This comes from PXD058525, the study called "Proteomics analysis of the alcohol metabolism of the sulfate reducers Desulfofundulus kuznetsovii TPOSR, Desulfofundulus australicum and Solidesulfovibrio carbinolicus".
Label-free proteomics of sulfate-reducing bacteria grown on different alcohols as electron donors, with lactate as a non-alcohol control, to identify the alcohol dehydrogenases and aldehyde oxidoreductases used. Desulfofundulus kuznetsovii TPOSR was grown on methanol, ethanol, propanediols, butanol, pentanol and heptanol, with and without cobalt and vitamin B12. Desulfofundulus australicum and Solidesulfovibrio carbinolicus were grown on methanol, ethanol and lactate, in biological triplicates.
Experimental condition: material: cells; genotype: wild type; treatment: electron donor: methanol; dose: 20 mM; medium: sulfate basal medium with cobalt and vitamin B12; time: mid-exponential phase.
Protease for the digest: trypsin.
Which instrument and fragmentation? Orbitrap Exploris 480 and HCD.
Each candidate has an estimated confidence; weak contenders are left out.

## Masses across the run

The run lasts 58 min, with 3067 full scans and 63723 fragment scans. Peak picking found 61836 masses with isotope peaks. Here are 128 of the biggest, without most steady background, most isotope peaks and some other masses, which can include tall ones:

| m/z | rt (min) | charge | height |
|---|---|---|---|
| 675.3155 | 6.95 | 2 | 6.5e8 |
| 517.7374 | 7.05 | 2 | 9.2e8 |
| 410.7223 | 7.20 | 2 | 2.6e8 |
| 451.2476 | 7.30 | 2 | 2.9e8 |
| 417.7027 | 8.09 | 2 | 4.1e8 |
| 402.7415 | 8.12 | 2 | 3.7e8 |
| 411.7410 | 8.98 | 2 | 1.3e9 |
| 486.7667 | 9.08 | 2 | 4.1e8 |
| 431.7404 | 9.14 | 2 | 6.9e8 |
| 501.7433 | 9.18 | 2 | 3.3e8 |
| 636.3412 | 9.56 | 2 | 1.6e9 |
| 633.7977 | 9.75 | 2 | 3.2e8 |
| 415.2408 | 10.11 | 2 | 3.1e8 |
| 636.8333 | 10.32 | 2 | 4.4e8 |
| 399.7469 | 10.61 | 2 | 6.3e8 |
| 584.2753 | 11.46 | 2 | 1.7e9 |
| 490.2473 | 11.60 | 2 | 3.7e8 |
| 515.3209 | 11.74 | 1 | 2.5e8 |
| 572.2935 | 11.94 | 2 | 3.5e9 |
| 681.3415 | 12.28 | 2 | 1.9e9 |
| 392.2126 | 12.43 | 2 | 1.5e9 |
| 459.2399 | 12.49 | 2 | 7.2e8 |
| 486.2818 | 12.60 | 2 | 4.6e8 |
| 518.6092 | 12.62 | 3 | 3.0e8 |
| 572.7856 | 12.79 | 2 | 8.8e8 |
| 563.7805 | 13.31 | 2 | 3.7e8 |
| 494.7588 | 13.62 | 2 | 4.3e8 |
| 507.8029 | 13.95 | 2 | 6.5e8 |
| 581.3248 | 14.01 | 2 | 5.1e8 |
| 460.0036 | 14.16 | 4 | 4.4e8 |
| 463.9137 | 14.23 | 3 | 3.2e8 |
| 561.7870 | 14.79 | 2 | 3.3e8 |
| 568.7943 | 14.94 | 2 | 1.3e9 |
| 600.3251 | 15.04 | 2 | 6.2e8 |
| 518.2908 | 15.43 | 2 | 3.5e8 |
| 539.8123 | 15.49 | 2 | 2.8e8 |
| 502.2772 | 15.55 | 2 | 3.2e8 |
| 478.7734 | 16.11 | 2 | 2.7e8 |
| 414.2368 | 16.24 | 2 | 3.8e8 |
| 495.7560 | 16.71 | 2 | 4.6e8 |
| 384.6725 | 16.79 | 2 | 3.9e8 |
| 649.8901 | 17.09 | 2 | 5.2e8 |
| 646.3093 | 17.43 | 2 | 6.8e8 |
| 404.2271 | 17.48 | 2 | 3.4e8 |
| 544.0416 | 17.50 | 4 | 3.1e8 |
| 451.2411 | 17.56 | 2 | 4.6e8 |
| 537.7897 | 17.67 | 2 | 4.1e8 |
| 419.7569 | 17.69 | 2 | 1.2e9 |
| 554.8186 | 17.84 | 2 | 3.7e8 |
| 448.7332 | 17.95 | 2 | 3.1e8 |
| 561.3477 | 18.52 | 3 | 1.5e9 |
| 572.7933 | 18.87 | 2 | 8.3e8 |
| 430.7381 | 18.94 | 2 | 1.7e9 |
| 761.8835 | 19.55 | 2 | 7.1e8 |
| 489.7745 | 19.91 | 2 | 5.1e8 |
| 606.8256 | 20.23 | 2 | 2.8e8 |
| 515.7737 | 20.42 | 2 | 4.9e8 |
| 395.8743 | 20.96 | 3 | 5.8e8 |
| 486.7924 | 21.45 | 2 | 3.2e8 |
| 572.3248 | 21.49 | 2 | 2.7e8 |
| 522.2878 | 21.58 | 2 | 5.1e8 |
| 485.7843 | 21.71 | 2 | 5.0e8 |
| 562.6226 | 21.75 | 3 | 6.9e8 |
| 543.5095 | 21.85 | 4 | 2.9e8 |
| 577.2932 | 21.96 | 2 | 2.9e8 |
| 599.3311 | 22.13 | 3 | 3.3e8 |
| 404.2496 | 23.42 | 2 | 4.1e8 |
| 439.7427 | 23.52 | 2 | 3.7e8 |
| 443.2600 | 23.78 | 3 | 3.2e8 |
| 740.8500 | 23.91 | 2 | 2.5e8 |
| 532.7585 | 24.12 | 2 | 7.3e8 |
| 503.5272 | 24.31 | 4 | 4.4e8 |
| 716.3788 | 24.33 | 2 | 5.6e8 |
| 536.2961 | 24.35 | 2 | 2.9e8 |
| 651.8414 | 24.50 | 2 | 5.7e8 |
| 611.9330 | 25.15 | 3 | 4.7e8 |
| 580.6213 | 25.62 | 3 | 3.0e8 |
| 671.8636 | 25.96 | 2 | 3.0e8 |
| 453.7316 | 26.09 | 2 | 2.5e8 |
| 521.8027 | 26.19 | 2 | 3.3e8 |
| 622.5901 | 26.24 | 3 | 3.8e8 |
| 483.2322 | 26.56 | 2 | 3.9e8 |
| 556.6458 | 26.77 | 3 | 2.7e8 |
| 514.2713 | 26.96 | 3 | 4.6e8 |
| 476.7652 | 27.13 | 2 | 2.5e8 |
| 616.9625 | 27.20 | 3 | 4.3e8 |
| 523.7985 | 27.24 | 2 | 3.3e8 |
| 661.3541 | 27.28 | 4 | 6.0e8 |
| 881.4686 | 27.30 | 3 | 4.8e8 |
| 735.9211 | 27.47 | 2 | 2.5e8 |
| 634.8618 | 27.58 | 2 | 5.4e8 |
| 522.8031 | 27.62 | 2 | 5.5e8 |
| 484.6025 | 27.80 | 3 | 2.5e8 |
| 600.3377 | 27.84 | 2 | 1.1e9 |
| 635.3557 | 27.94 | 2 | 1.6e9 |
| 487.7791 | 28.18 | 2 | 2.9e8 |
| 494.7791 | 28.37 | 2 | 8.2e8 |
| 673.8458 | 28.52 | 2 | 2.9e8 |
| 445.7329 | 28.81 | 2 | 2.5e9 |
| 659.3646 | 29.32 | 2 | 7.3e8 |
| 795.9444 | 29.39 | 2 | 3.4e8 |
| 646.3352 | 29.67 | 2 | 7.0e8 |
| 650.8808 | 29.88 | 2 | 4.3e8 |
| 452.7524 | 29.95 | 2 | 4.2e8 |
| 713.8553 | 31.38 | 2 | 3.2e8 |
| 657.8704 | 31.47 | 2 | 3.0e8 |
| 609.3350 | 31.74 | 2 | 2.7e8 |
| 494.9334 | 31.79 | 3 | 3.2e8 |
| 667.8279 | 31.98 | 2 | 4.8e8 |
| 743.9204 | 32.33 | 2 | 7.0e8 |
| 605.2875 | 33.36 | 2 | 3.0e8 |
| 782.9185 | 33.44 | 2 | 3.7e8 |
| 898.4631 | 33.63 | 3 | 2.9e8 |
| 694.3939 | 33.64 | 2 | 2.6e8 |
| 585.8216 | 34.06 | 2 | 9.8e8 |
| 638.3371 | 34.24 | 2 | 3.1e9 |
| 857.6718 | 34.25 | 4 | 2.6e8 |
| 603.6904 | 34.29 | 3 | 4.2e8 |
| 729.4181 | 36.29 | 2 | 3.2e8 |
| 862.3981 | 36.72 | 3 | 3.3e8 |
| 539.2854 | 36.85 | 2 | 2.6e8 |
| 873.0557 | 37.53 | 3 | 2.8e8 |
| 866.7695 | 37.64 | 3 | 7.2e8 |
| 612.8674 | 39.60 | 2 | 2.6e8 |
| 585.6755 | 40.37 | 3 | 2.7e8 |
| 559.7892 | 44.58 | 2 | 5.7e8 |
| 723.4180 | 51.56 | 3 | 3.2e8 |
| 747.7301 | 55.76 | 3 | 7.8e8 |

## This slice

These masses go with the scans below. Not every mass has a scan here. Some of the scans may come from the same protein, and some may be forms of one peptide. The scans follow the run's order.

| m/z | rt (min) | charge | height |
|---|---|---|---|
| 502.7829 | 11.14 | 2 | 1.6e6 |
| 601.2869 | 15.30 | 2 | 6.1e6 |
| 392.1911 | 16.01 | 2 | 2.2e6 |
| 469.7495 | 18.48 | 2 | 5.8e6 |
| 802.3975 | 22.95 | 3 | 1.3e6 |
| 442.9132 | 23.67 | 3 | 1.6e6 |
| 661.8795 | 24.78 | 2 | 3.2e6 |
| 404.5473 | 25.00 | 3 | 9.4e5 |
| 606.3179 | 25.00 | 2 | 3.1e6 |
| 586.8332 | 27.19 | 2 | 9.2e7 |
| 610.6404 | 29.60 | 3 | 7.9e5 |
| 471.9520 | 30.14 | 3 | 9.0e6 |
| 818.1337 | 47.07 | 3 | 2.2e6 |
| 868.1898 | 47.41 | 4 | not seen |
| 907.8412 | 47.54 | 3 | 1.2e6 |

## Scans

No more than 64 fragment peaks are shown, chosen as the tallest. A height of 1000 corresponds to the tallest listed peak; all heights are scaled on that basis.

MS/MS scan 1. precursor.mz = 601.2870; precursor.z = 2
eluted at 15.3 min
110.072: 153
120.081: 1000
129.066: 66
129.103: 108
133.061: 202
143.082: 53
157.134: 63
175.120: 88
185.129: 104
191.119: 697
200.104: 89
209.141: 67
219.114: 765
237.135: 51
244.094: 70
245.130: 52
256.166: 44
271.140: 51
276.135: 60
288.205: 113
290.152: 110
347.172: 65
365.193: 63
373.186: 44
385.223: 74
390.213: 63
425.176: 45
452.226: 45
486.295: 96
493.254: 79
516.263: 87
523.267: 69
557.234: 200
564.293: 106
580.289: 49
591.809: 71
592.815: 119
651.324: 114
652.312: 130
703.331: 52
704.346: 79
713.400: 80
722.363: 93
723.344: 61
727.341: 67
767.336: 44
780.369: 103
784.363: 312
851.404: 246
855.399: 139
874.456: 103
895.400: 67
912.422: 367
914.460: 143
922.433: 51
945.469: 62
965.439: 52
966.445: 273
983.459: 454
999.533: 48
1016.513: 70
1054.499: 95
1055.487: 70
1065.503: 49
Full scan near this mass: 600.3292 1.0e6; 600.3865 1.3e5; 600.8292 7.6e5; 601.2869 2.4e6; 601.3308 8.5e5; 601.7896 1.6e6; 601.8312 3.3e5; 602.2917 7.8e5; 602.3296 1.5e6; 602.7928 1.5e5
Ranked matches: {"FAAGAGGLHSAEN": 0.99}
From: Electron transfer flavoprotein-ubiquinone oxidoreductase (C3Y92_01770, A0A4P6HHS5, Solidesulfovibrio carbinolicus)
Peak annotations:
110.07: imm. H
120.08: imm. F
129.07: int(AG)
133.06: y1
143.08: int(AA)
191.12: a2
200.10: int(AAG)
219.11: b2
244.09: y2-H2O
271.14: int(AAGA)
290.15: b3
347.17: b4
365.19: int(GGLH)
557.23: y5
652.31: y6-H2O
727.34: y7
767.34: y8-NH3
784.36: y8
855.40: y9
895.40: y10-NH3
912.42: y10
983.46: y11
1054.50: y12

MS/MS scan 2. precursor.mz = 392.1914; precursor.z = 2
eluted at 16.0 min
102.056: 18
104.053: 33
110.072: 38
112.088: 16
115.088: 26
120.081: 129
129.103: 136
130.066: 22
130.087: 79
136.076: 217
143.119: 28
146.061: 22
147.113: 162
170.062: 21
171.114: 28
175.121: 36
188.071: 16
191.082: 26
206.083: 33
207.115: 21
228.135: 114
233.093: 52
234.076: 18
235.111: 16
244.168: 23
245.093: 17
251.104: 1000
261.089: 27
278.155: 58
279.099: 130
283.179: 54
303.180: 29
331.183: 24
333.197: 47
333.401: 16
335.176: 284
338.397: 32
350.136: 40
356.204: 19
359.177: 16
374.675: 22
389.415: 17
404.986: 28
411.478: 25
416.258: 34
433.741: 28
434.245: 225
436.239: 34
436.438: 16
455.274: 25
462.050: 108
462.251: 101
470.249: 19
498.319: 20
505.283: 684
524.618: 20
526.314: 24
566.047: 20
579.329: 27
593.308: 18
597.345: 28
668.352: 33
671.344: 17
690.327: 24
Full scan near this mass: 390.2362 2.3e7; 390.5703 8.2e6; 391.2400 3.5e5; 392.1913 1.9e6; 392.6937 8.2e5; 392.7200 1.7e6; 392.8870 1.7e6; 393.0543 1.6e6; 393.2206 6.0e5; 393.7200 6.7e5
Ranked matches: {"DYAVGMK": 0.99}
From: Electron transfer flavoprotein-ubiquinone oxidoreductase (C3Y92_01770, A0A4P6HHS5, Solidesulfovibrio carbinolicus)
Peak annotations:
104.05: imm. M
129.10: y1-H2O
130.09: y1-NH3
136.08: imm. Y
143.12: int(AV-CO)
147.11: y1
171.11: int(AV)
207.12: int(YA-CO)
228.14: int(AVG)
235.11: int(YA)
251.10: a2
261.09: b2-H2O
278.16: y2
279.10: b2
335.18: y3
350.14: b3
359.18: int(AVGM)
434.25: y4
505.28: y5
668.35: y6

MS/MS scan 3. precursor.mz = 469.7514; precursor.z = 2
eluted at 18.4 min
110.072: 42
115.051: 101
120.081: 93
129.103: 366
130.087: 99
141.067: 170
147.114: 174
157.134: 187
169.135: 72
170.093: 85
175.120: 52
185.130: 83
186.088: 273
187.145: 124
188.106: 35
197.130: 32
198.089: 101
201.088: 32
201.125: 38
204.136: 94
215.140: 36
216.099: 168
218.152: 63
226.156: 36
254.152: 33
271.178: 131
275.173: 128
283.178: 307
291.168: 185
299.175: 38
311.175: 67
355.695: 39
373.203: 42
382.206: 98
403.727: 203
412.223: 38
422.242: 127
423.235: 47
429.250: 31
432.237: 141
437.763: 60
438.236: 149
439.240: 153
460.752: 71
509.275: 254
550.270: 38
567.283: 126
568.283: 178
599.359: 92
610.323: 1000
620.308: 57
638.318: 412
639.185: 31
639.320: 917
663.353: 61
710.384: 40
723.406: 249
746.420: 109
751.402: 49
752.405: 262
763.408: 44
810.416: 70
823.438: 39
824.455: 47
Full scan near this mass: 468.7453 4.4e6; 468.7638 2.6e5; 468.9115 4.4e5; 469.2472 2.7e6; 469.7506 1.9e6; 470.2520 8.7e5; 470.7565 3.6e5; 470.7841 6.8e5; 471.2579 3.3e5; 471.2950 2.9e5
Ranked matches: {"GGTLTSFGAK": 0.99}
From: Electron transfer flavoprotein-ubiquinone oxidoreductase (C3Y92_01770, A0A4P6HHS5, Solidesulfovibrio carbinolicus)
Peak annotations:
115.05: b2
120.08: imm. F
129.10: y1-H2O
130.09: y1-NH3
147.11: y1
188.11: a3
198.09: b3-H2O
201.13: y2-NH3
216.10: b3
218.15: y2
275.17: y3
311.18: b4-H2O
403.73: y8-H2O++
412.22: b5-H2O
422.24: y4
432.24: y9-H2O++
460.75: prec-H2O++
509.28: y5
610.32: y6
723.41: y7
824.46: y8
Looks chimeric with: GGAIAEFSGK (2+), giving b3 186.09, y2 204.14, y3 291.17, b4 299.18, y4 438.24, y5 567.28, y6 638.32, y7 751.40

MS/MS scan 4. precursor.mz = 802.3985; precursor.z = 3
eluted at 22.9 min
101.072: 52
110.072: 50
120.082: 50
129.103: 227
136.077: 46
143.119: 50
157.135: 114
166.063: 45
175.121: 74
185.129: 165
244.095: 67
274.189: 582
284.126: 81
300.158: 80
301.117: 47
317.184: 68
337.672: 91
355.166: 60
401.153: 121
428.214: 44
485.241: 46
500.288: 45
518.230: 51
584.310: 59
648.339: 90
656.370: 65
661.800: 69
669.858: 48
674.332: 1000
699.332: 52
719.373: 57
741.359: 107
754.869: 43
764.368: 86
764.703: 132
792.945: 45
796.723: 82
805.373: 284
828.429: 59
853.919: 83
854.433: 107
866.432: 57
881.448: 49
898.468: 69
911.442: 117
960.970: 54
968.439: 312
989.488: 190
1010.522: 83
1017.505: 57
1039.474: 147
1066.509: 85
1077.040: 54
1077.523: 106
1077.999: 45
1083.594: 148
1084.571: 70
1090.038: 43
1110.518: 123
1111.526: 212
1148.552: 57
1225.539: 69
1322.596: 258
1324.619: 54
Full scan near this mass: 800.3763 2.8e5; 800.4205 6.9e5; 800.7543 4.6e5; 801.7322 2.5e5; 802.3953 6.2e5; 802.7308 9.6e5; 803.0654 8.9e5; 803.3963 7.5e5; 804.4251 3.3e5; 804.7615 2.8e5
Ranked matches: {"LADQGVDKAGKPDAAYMPGMDVR": 0.99}
From: Electron transfer flavoprotein-ubiquinone oxidoreductase (C3Y92_01770, A0A4P6HHS5, Solidesulfovibrio carbinolicus)
Peak annotations:
101.07: imm. Q
136.08: imm. Y
157.14: a2
175.12: y1
185.13: b2
244.10: int(DQ)
274.19: y2
284.13: int(PDA)
300.16: b3
301.12: int(DQG)
337.67: y6++
355.17: int(PDAA)
401.15: int(PGMD)
428.21: b4
485.24: b5
518.23: int(PDAAY)
584.31: b6
648.34: b13++
661.80: y12++
674.33: y6
699.33: b7
719.37: b15++
764.70: y22+++
796.72: prec-NH3+++
805.37: y7
853.92: y16++
866.43: b17++
881.45: b9-NH3
898.47: b9
911.44: y17++
960.97: y18++
968.44: y8
989.49: y19++
1039.47: y9
1066.51: b21++
1083.59: b11
1110.52: y10
1225.54: y11
1322.60: y12

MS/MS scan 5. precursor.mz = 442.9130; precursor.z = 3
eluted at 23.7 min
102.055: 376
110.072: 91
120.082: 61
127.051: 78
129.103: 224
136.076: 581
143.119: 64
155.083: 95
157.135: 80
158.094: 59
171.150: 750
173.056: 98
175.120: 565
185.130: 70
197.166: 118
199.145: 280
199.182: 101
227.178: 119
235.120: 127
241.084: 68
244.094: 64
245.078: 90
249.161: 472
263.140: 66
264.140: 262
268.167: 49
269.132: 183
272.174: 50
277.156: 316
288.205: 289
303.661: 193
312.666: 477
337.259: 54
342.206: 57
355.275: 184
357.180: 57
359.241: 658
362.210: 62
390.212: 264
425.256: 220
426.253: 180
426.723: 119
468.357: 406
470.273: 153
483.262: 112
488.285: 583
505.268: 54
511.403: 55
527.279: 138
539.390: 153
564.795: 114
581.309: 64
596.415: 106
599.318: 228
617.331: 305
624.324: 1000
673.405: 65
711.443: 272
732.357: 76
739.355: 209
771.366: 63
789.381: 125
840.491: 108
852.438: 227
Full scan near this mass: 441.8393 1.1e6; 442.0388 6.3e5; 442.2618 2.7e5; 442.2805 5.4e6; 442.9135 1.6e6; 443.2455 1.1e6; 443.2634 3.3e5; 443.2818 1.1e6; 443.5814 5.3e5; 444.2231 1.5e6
Ranked matches: {"VVYLLDPHGASR": 0.99}
From: Electron transfer flavoprotein-ubiquinone oxidoreductase (C3Y92_01770, A0A4P6HHS5, Solidesulfovibrio carbinolicus)
Peak annotations:
110.07: imm. H
136.08: imm. Y
158.09: y1-NH3
171.15: a2
175.12: y1
199.15: b2
199.18: int(LL-CO)
227.18: int(LL)
235.12: int(PH)
249.16: int(YL-CO)
263.14: int(VY)
264.14: y5++
277.16: int(YL)
303.66: y6-H2O++
312.67: y6++
342.21: int(LLD)
362.21: b3
390.21: y4
426.72: y8++
483.26: y9++
505.27: int(YLLD)
564.80: y10++
624.32: y6
739.36: y7
852.44: y8
Looks chimeric with: KLLLAGDEEALR (3+), giving y2 288.21, b3 355.28, y3 359.24, b4 468.36, y4 488.29, b6 596.42, y5 617.33, b7 711.44, y6 732.36, y7 789.38, b8 840.49

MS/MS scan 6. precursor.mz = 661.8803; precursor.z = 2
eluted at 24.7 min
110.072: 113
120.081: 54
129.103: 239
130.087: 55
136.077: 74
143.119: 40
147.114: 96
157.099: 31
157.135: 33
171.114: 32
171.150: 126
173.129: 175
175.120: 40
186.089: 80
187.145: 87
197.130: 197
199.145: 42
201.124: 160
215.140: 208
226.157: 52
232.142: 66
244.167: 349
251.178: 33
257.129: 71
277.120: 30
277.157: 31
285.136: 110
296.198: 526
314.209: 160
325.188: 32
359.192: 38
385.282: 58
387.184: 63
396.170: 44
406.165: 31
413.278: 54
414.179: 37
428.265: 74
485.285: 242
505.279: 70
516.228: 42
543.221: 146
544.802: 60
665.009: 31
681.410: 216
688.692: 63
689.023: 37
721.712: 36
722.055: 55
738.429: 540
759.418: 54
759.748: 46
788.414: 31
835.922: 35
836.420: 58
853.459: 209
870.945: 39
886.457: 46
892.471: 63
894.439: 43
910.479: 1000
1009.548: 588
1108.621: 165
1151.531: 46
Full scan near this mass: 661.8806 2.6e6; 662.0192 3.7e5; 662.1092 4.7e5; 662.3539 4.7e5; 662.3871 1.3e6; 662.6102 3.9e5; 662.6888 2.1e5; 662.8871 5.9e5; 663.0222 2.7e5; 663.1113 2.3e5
Ranked matches: {"LTVVGDGPVGPVGR": 0.99}
From: Electron transfer flavoprotein-ubiquinone oxidoreductase (C3Y92_01770, A0A4P6HHS5, Solidesulfovibrio carbinolicus)
Peak annotations:
129.10: int(VG-CO)
157.10: int(VG)
171.15: int(VV-CO)
173.13: int(TV-CO)
175.12: y1
187.15: a2
197.13: b2-H2O
199.15: int(VV)
201.12: int(TV)
215.14: b2
232.14: y2
296.20: b3-H2O
314.21: b3
385.28: a4
413.28: b4
428.27: y4
485.29: y5
505.28: y11++
681.41: y7
738.43: y8
853.46: y9
892.47: y10-H2O
910.48: y10
1009.55: y11
1108.62: y12

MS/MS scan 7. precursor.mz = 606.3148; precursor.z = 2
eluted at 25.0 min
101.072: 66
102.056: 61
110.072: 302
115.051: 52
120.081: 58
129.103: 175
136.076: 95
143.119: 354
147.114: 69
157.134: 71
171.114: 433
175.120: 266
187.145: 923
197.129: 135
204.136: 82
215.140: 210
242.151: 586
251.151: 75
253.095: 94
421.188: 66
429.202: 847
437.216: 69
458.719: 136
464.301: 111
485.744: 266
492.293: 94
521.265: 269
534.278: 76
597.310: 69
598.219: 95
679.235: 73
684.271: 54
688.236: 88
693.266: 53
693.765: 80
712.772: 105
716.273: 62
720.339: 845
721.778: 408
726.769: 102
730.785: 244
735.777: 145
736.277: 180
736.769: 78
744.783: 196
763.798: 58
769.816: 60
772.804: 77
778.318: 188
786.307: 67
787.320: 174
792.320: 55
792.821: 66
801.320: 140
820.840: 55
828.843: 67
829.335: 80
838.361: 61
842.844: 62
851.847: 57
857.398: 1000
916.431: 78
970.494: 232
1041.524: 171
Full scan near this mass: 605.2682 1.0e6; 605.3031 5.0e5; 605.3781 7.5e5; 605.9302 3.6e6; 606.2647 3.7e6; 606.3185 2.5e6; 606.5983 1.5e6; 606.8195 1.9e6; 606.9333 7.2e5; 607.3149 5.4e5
Ranked matches: {"GLALHDALMDR": 0.99}
From: Electron transfer flavoprotein-ubiquinone oxidoreductase (C3Y92_01770, A0A4P6HHS5, Solidesulfovibrio carbinolicus)
Peak annotations:
110.07: imm. H
143.12: a2
171.11: b2
175.12: y1
242.15: b3
251.15: int(LH)
253.10: int(HD)
421.19: y3
429.20: y7++
437.22: int(ALHD)
464.30: a5
485.74: y8++
492.29: b5
521.27: y9++
534.28: y4
597.31: prec-H2O++
720.34: y6
857.40: y7
1041.52: y9

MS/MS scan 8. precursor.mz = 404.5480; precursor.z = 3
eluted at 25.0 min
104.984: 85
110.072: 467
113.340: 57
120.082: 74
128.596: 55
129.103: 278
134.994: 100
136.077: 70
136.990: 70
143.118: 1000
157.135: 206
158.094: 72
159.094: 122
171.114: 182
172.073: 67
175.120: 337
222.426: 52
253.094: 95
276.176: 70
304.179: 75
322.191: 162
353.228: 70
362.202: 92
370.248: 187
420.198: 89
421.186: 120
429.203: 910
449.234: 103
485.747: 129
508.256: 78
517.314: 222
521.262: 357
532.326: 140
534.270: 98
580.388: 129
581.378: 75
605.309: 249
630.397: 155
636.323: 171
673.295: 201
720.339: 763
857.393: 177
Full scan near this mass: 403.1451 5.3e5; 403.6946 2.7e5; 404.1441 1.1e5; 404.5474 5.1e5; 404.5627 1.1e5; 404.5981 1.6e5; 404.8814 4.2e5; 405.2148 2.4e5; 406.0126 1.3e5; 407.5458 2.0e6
Same neutral mass as scan 7, at another charge and at about the same time. The peaks in common include that scan's y1, y3, y4, y6, y7, y7++, y8++ and y9++.
Ranked matches: {"GLALHDALMDR": 0.99}
From: Electron transfer flavoprotein-ubiquinone oxidoreductase (C3Y92_01770, A0A4P6HHS5, Solidesulfovibrio carbinolicus)
Peak annotations:
110.07: imm. H
143.12: a2
158.09: y1-NH3
171.11: b2
175.12: y1
253.09: int(HD)
322.19: int(ALH)
420.20: y7-H2O++
421.19: y3
429.20: y7++
485.75: y8++
521.26: y9++
534.27: y4
605.31: y5
720.34: y6
857.39: y7

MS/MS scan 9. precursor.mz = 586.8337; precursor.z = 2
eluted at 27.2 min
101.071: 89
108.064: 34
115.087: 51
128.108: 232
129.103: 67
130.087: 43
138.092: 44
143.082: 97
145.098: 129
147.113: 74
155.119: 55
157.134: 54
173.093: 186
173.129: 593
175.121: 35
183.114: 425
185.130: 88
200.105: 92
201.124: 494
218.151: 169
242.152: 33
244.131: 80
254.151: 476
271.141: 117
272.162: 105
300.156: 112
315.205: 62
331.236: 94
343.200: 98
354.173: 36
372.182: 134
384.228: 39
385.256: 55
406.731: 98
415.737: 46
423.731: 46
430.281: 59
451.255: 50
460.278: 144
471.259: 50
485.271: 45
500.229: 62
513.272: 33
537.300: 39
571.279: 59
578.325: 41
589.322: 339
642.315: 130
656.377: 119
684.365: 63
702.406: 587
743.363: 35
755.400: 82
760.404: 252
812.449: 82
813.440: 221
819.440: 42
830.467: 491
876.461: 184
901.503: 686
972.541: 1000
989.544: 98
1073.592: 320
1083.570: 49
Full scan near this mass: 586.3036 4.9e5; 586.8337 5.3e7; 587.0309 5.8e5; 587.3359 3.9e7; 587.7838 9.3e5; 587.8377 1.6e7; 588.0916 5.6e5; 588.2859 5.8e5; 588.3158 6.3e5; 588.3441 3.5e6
Ranked matches: {"VTAAQIEEIAK": 0.99}
From: Large ribosomal subunit protein uL11 (rplK, A0A4P6HJY7, Solidesulfovibrio carbinolicus)
Peak annotations:
101.07: imm. Q
115.09: int(AA-CO)
129.10: y1-H2O
130.09: y1-NH3
143.08: int(AA)
145.10: int(TA-CO)
147.11: y1
157.13: int(IA-CO)
173.09: int(TA)
173.13: a2
183.11: b2-H2O
185.13: int(IA)
200.11: int(AQ)
201.12: b2
218.15: y2
242.15: int(QI)
244.13: int(TAA)
254.15: b3-H2O
271.14: int(AAQ)
272.16: b3
315.21: a4
331.24: y3
343.20: b4
384.23: int(AAQI)
406.73: y7-H2O++
415.74: y7++
451.26: y8++
460.28: y4
471.26: b5
537.30: y10++
578.33: prec-NH3++
589.32: y5
702.41: y6
812.45: y7-H2O
813.44: y7-NH3
830.47: y7
901.50: y8
972.54: y9
1073.59: y10

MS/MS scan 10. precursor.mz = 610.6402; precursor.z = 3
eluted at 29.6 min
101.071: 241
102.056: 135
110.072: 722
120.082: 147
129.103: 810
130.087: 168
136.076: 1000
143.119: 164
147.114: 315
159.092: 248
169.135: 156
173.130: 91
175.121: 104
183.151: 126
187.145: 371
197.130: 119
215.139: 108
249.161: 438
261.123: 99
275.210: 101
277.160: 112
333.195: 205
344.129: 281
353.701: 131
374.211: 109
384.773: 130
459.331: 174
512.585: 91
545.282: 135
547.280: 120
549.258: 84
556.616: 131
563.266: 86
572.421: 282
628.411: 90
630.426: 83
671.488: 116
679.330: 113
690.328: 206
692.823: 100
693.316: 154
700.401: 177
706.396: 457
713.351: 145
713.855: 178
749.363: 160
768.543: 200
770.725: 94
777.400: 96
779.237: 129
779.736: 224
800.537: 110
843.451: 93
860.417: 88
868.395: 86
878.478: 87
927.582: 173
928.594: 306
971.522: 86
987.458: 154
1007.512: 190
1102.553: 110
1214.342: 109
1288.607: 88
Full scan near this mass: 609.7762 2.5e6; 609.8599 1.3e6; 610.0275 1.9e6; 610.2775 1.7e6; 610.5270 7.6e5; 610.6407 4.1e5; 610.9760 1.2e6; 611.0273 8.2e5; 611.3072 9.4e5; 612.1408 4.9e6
Ranked matches: {"YLQHWMQHPYLWK": 0.99}
From: Electron transfer flavoprotein-ubiquinone oxidoreductase (C3Y92_01770, A0A4P6HHS5, Solidesulfovibrio carbinolicus)
Peak annotations:
101.07: imm. Q
110.07: imm. H
129.10: y1-H2O
130.09: y1-NH3
136.08: imm. Y
147.11: y1
159.09: imm. W
249.16: a2
277.16: b2
333.20: y2
353.70: y5++
374.21: int(PYL)
692.82: b10++
706.40: y5
713.35: y10++
713.86: y10++ isotope
749.36: b11++
843.45: y6
971.52: y7
987.46: b7
1102.55: y8

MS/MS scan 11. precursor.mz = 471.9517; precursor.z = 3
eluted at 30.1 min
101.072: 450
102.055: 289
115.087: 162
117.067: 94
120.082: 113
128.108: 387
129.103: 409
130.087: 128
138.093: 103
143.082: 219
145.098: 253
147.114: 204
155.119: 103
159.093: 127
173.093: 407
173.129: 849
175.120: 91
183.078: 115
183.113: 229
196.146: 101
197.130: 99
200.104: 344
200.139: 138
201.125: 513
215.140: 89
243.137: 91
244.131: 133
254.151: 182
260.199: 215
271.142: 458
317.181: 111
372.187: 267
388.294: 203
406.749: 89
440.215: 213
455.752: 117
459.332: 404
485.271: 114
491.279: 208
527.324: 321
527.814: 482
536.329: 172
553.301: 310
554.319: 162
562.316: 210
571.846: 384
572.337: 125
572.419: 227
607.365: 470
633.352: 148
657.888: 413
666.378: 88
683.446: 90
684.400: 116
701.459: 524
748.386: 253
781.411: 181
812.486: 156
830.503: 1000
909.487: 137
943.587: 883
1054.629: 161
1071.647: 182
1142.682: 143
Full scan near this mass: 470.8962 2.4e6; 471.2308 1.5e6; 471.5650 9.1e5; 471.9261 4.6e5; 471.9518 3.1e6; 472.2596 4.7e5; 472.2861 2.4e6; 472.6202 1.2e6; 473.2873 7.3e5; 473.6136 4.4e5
Compared with scan 9, the neutral mass is about 241.18 Da heavier. Shared peaks include scan 9's b2 and y1. Moved by the same mass: that scan's y2 to 459.33 (y4 here), y3 to 572.42 (y5 here), y4 to 701.46 (y6 here), y5 to 830.50 (y7 here), y6 to 943.59 (y8 here).
Ranked matches: {"VTAAQIEEIAKLK": 0.99}
From: Large ribosomal subunit protein uL11 (rplK, A0A4P6HJY7, Solidesulfovibrio carbinolicus)
Peak annotations:
101.07: imm. Q
102.06: imm. E
115.09: int(AA-CO)
129.10: y1-H2O
130.09: y1-NH3
143.08: int(AA)
145.10: int(TA-CO)
147.11: y1
173.09: int(TA)
173.13: a2
183.11: b2-H2O
200.10: int(AQ)
200.14: int(AK)
201.13: b2
215.14: int(IE-CO)
243.14: int(IE)
244.13: int(TAA)
254.15: b3-H2O
260.20: y2
271.14: int(AAQ)
372.19: int(TAAQ)
388.29: y3
406.75: y7-H2O++
459.33: y4
527.32: y9-H2O++
527.81: y9-NH3++
536.33: y9++
571.85: y10++
572.42: y5
607.37: y11++
657.89: y12++
683.45: y6-H2O
701.46: y6
812.49: y7-H2O
830.50: y7
943.59: y8
1054.63: y9-NH3
1071.65: y9
1142.68: y10

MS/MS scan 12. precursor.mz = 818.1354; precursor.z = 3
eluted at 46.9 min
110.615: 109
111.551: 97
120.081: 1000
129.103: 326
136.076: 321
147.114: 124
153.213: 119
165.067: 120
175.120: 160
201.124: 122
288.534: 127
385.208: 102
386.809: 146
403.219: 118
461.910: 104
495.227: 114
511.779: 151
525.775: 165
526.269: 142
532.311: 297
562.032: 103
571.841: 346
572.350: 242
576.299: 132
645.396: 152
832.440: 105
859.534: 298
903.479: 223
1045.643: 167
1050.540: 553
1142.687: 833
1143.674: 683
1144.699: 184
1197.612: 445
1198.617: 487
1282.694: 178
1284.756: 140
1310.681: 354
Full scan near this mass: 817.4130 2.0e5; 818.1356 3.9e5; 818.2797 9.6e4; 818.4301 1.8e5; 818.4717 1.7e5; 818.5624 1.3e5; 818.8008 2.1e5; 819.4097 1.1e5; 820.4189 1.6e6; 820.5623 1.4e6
Ranked matches: {"AVREQVYGFFIPSVTLIGIGASK": 0.90}
From: L-threonine dehydrogenase (C3Y92_00550, A0A4P6HFU0, Solidesulfovibrio carbinolicus)
Peak annotations:
120.08: imm. F
129.10: y1-H2O
136.08: imm. Y
147.11: y1
201.12: int(VT)
385.21: int(PSVT)
525.78: b9++
532.31: y6
571.84: y12++
645.40: y7
859.53: y9
903.48: b8
1045.64: y11
1050.54: b9
1142.69: y12
1197.61: b10
1198.62: b10 isotope
1282.69: a11
1310.68: b11

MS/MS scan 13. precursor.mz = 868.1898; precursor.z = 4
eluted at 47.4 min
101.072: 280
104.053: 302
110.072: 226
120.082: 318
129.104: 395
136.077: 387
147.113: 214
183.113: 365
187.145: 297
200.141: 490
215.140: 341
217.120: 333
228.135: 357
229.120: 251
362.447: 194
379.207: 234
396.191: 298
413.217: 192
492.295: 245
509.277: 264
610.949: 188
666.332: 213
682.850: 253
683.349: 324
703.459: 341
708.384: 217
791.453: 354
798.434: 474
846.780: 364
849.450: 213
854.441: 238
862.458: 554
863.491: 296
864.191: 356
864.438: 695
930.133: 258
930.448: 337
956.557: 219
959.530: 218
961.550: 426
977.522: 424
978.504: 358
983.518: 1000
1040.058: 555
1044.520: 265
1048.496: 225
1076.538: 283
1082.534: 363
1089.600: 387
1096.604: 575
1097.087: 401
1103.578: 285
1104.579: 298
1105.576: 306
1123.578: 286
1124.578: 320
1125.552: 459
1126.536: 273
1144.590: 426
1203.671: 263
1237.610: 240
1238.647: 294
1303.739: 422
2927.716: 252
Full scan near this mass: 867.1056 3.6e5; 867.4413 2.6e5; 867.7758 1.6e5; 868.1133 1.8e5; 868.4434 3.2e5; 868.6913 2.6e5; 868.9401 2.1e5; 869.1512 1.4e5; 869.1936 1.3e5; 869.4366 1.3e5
Ranked matches: not identified

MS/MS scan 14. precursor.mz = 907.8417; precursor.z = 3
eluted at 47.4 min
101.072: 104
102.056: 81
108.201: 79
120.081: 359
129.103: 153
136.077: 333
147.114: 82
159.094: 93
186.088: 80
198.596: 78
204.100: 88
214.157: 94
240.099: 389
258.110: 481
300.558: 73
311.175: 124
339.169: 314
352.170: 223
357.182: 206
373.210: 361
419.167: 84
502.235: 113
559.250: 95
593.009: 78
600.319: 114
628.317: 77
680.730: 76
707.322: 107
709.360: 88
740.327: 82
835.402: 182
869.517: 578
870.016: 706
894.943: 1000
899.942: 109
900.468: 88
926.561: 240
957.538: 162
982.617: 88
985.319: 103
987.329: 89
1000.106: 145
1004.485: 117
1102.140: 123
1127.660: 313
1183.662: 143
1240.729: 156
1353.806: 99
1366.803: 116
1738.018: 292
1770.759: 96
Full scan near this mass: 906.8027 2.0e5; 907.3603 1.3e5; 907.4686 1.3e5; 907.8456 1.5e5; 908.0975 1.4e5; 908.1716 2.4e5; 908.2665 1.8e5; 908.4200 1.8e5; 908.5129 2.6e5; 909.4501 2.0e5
Ranked matches: {"EQVYGFFIPSVTLIGIGASKQIPEK": 0.90}
From: L-threonine dehydrogenase (C3Y92_00550, A0A4P6HFU0, Solidesulfovibrio carbinolicus)
Peak annotations:
101.07: imm. Q
102.06: a1
120.08: imm. F
129.10: y1-H2O
136.08: imm. Y
147.11: y1
240.10: b2-H2O
258.11: b2
339.17: b3-H2O
352.17: int(GFF)
357.18: b3
373.21: y3
502.24: b4-H2O
559.25: b5-H2O
869.52: y17++
870.02: y17++ isotope
957.54: y9
1127.66: y11
1240.73: y12
1353.81: y13
1738.02: y17

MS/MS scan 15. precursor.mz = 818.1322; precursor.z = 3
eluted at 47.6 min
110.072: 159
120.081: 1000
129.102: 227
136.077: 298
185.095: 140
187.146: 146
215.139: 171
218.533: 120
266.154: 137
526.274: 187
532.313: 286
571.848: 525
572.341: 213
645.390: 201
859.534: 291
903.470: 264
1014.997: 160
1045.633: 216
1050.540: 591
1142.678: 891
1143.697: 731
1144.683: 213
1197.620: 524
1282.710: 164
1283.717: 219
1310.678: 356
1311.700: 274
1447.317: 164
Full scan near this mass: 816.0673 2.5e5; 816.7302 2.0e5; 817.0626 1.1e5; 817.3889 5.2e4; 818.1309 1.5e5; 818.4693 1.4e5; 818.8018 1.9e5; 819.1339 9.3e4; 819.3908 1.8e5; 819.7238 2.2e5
The same precursor as scan 12. Recurring here: scan 12's b10, b11, y6, y7, y9, y11, y12 and y12++.
Ranked matches: {"AVREQVYGFFIPSVTLIGIGASK": 0.90}
From: L-threonine dehydrogenase (C3Y92_00550, A0A4P6HFU0, Solidesulfovibrio carbinolicus)
Peak annotations:
120.08: imm. F
129.10: y1-H2O
136.08: imm. Y
185.10: int(PS)
187.15: int(TL-CO)
215.14: int(TL)
532.31: y6
571.85: y12++
645.39: y7
859.53: y9
903.47: b8
1045.63: y11
1050.54: b9
1142.68: y12
1197.62: b10
1310.68: b11

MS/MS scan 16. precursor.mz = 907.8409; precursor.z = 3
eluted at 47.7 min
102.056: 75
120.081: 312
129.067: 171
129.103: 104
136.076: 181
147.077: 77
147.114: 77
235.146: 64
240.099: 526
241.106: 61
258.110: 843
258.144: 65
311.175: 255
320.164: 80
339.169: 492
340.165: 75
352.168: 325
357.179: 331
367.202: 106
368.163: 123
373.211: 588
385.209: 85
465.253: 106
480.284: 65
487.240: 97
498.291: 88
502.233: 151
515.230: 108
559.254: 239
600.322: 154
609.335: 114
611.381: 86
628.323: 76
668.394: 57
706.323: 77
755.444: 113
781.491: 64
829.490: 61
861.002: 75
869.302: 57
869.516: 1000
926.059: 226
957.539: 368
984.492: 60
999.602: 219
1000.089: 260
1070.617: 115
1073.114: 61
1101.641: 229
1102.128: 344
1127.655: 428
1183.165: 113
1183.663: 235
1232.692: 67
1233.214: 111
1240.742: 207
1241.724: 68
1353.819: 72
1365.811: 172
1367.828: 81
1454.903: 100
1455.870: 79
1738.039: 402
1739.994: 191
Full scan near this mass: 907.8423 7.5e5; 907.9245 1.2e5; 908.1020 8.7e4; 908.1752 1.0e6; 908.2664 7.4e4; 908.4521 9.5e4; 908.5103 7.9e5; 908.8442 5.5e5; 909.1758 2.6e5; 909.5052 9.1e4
The same precursor as scan 14 and at about the same time. Shared peaks include scan 14's y1, y3, y9, y11, y12, y13, y17 and y17++.
Ranked matches: {"EQVYGFFIPSVTLIGIGASKQIPEK": 0.99}
From: L-threonine dehydrogenase (C3Y92_00550, A0A4P6HFU0, Solidesulfovibrio carbinolicus)
Peak annotations:
102.06: a1
120.08: imm. F
129.07: int(GA)
129.10: y1-H2O
136.08: imm. Y
147.11: y1
240.10: b2-H2O
258.11: b2
258.14: y2-H2O
320.16: int(VYG)
339.17: b3-H2O
352.17: int(GFF)
357.18: b3
368.16: int(YGF)
373.21: y3
385.21: int(PSVT)
465.25: int(GFFI)
502.23: b4-H2O
515.23: int(YGFF)
559.25: b5-H2O
611.38: int(PSVTLI)
668.39: y13-H2O++
706.32: b6-H2O
829.49: y7
861.00: y17-NH3++
869.52: y17++
926.06: y18++
957.54: y9
984.49: b8
999.60: y19++
1070.62: y10
1073.11: y20++
1101.64: y21++
1127.66: y11
1183.17: y22++
1183.66: y22++ isotope
1232.69: y23++
1240.74: y12
1353.82: y13
1738.04: y17

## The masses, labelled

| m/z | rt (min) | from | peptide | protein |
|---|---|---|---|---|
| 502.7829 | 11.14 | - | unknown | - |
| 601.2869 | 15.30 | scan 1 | FAAGAGGLHSAEN | Electron transfer flavoprotein-ubiquinone oxidoreductase (A0A4P6HHS5) |
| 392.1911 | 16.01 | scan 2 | DYAVGMK | Electron transfer flavoprotein-ubiquinone oxidoreductase (A0A4P6HHS5) |
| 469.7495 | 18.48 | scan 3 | GGTLTSFGAK | Electron transfer flavoprotein-ubiquinone oxidoreductase (A0A4P6HHS5) |
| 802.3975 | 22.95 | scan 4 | LADQGVDKAGKPDAAYMPGMDVR | Electron transfer flavoprotein-ubiquinone oxidoreductase (A0A4P6HHS5) |
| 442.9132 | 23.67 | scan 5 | VVYLLDPHGASR | Electron transfer flavoprotein-ubiquinone oxidoreductase (A0A4P6HHS5) |
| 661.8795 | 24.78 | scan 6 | LTVVGDGPVGPVGR | Electron transfer flavoprotein-ubiquinone oxidoreductase (A0A4P6HHS5) |
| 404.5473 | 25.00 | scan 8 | GLALHDALMDR | Electron transfer flavoprotein-ubiquinone oxidoreductase (A0A4P6HHS5) |
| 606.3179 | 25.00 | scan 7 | GLALHDALMDR | Electron transfer flavoprotein-ubiquinone oxidoreductase (A0A4P6HHS5) |
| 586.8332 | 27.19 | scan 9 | VTAAQIEEIAK | rplK |
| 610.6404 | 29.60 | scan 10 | YLQHWMQHPYLWK | Electron transfer flavoprotein-ubiquinone oxidoreductase (A0A4P6HHS5) |
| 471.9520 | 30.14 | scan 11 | VTAAQIEEIAKLK | rplK |
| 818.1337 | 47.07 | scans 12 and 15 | AVREQVYGFFIPSVTLIGIGASK | L-threonine dehydrogenase (A0A4P6HFU0) |
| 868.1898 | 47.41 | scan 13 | unknown | - |
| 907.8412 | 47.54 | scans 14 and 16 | EQVYGFFIPSVTLIGIGASKQIPEK | L-threonine dehydrogenase (A0A4P6HFU0) |

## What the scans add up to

- Scans 1, 2, 3, 4, 5, 6, 7, 8 and 10: 8 peptides of Electron transfer flavoprotein-ubiquinone oxidoreductase (C3Y92_01770, A0A4P6HHS5, Solidesulfovibrio carbinolicus). These scans cover residues 98-109, 197-219, 222-235, 251-257, 316-328, 332-341, 494-504 and 606-618 of its 618 residues.
- Scans 9 and 11: 2 peptides of Large ribosomal subunit protein uL11 (rplK, A0A4P6HJY7, Solidesulfovibrio carbinolicus). These scans cover residues 100-112 of its 140 residues.
- Scans 12, 14, 15 and 16: 2 peptides of L-threonine dehydrogenase (C3Y92_00550, A0A4P6HFU0, Solidesulfovibrio carbinolicus). These scans cover residues 2-29 of its 393 residues.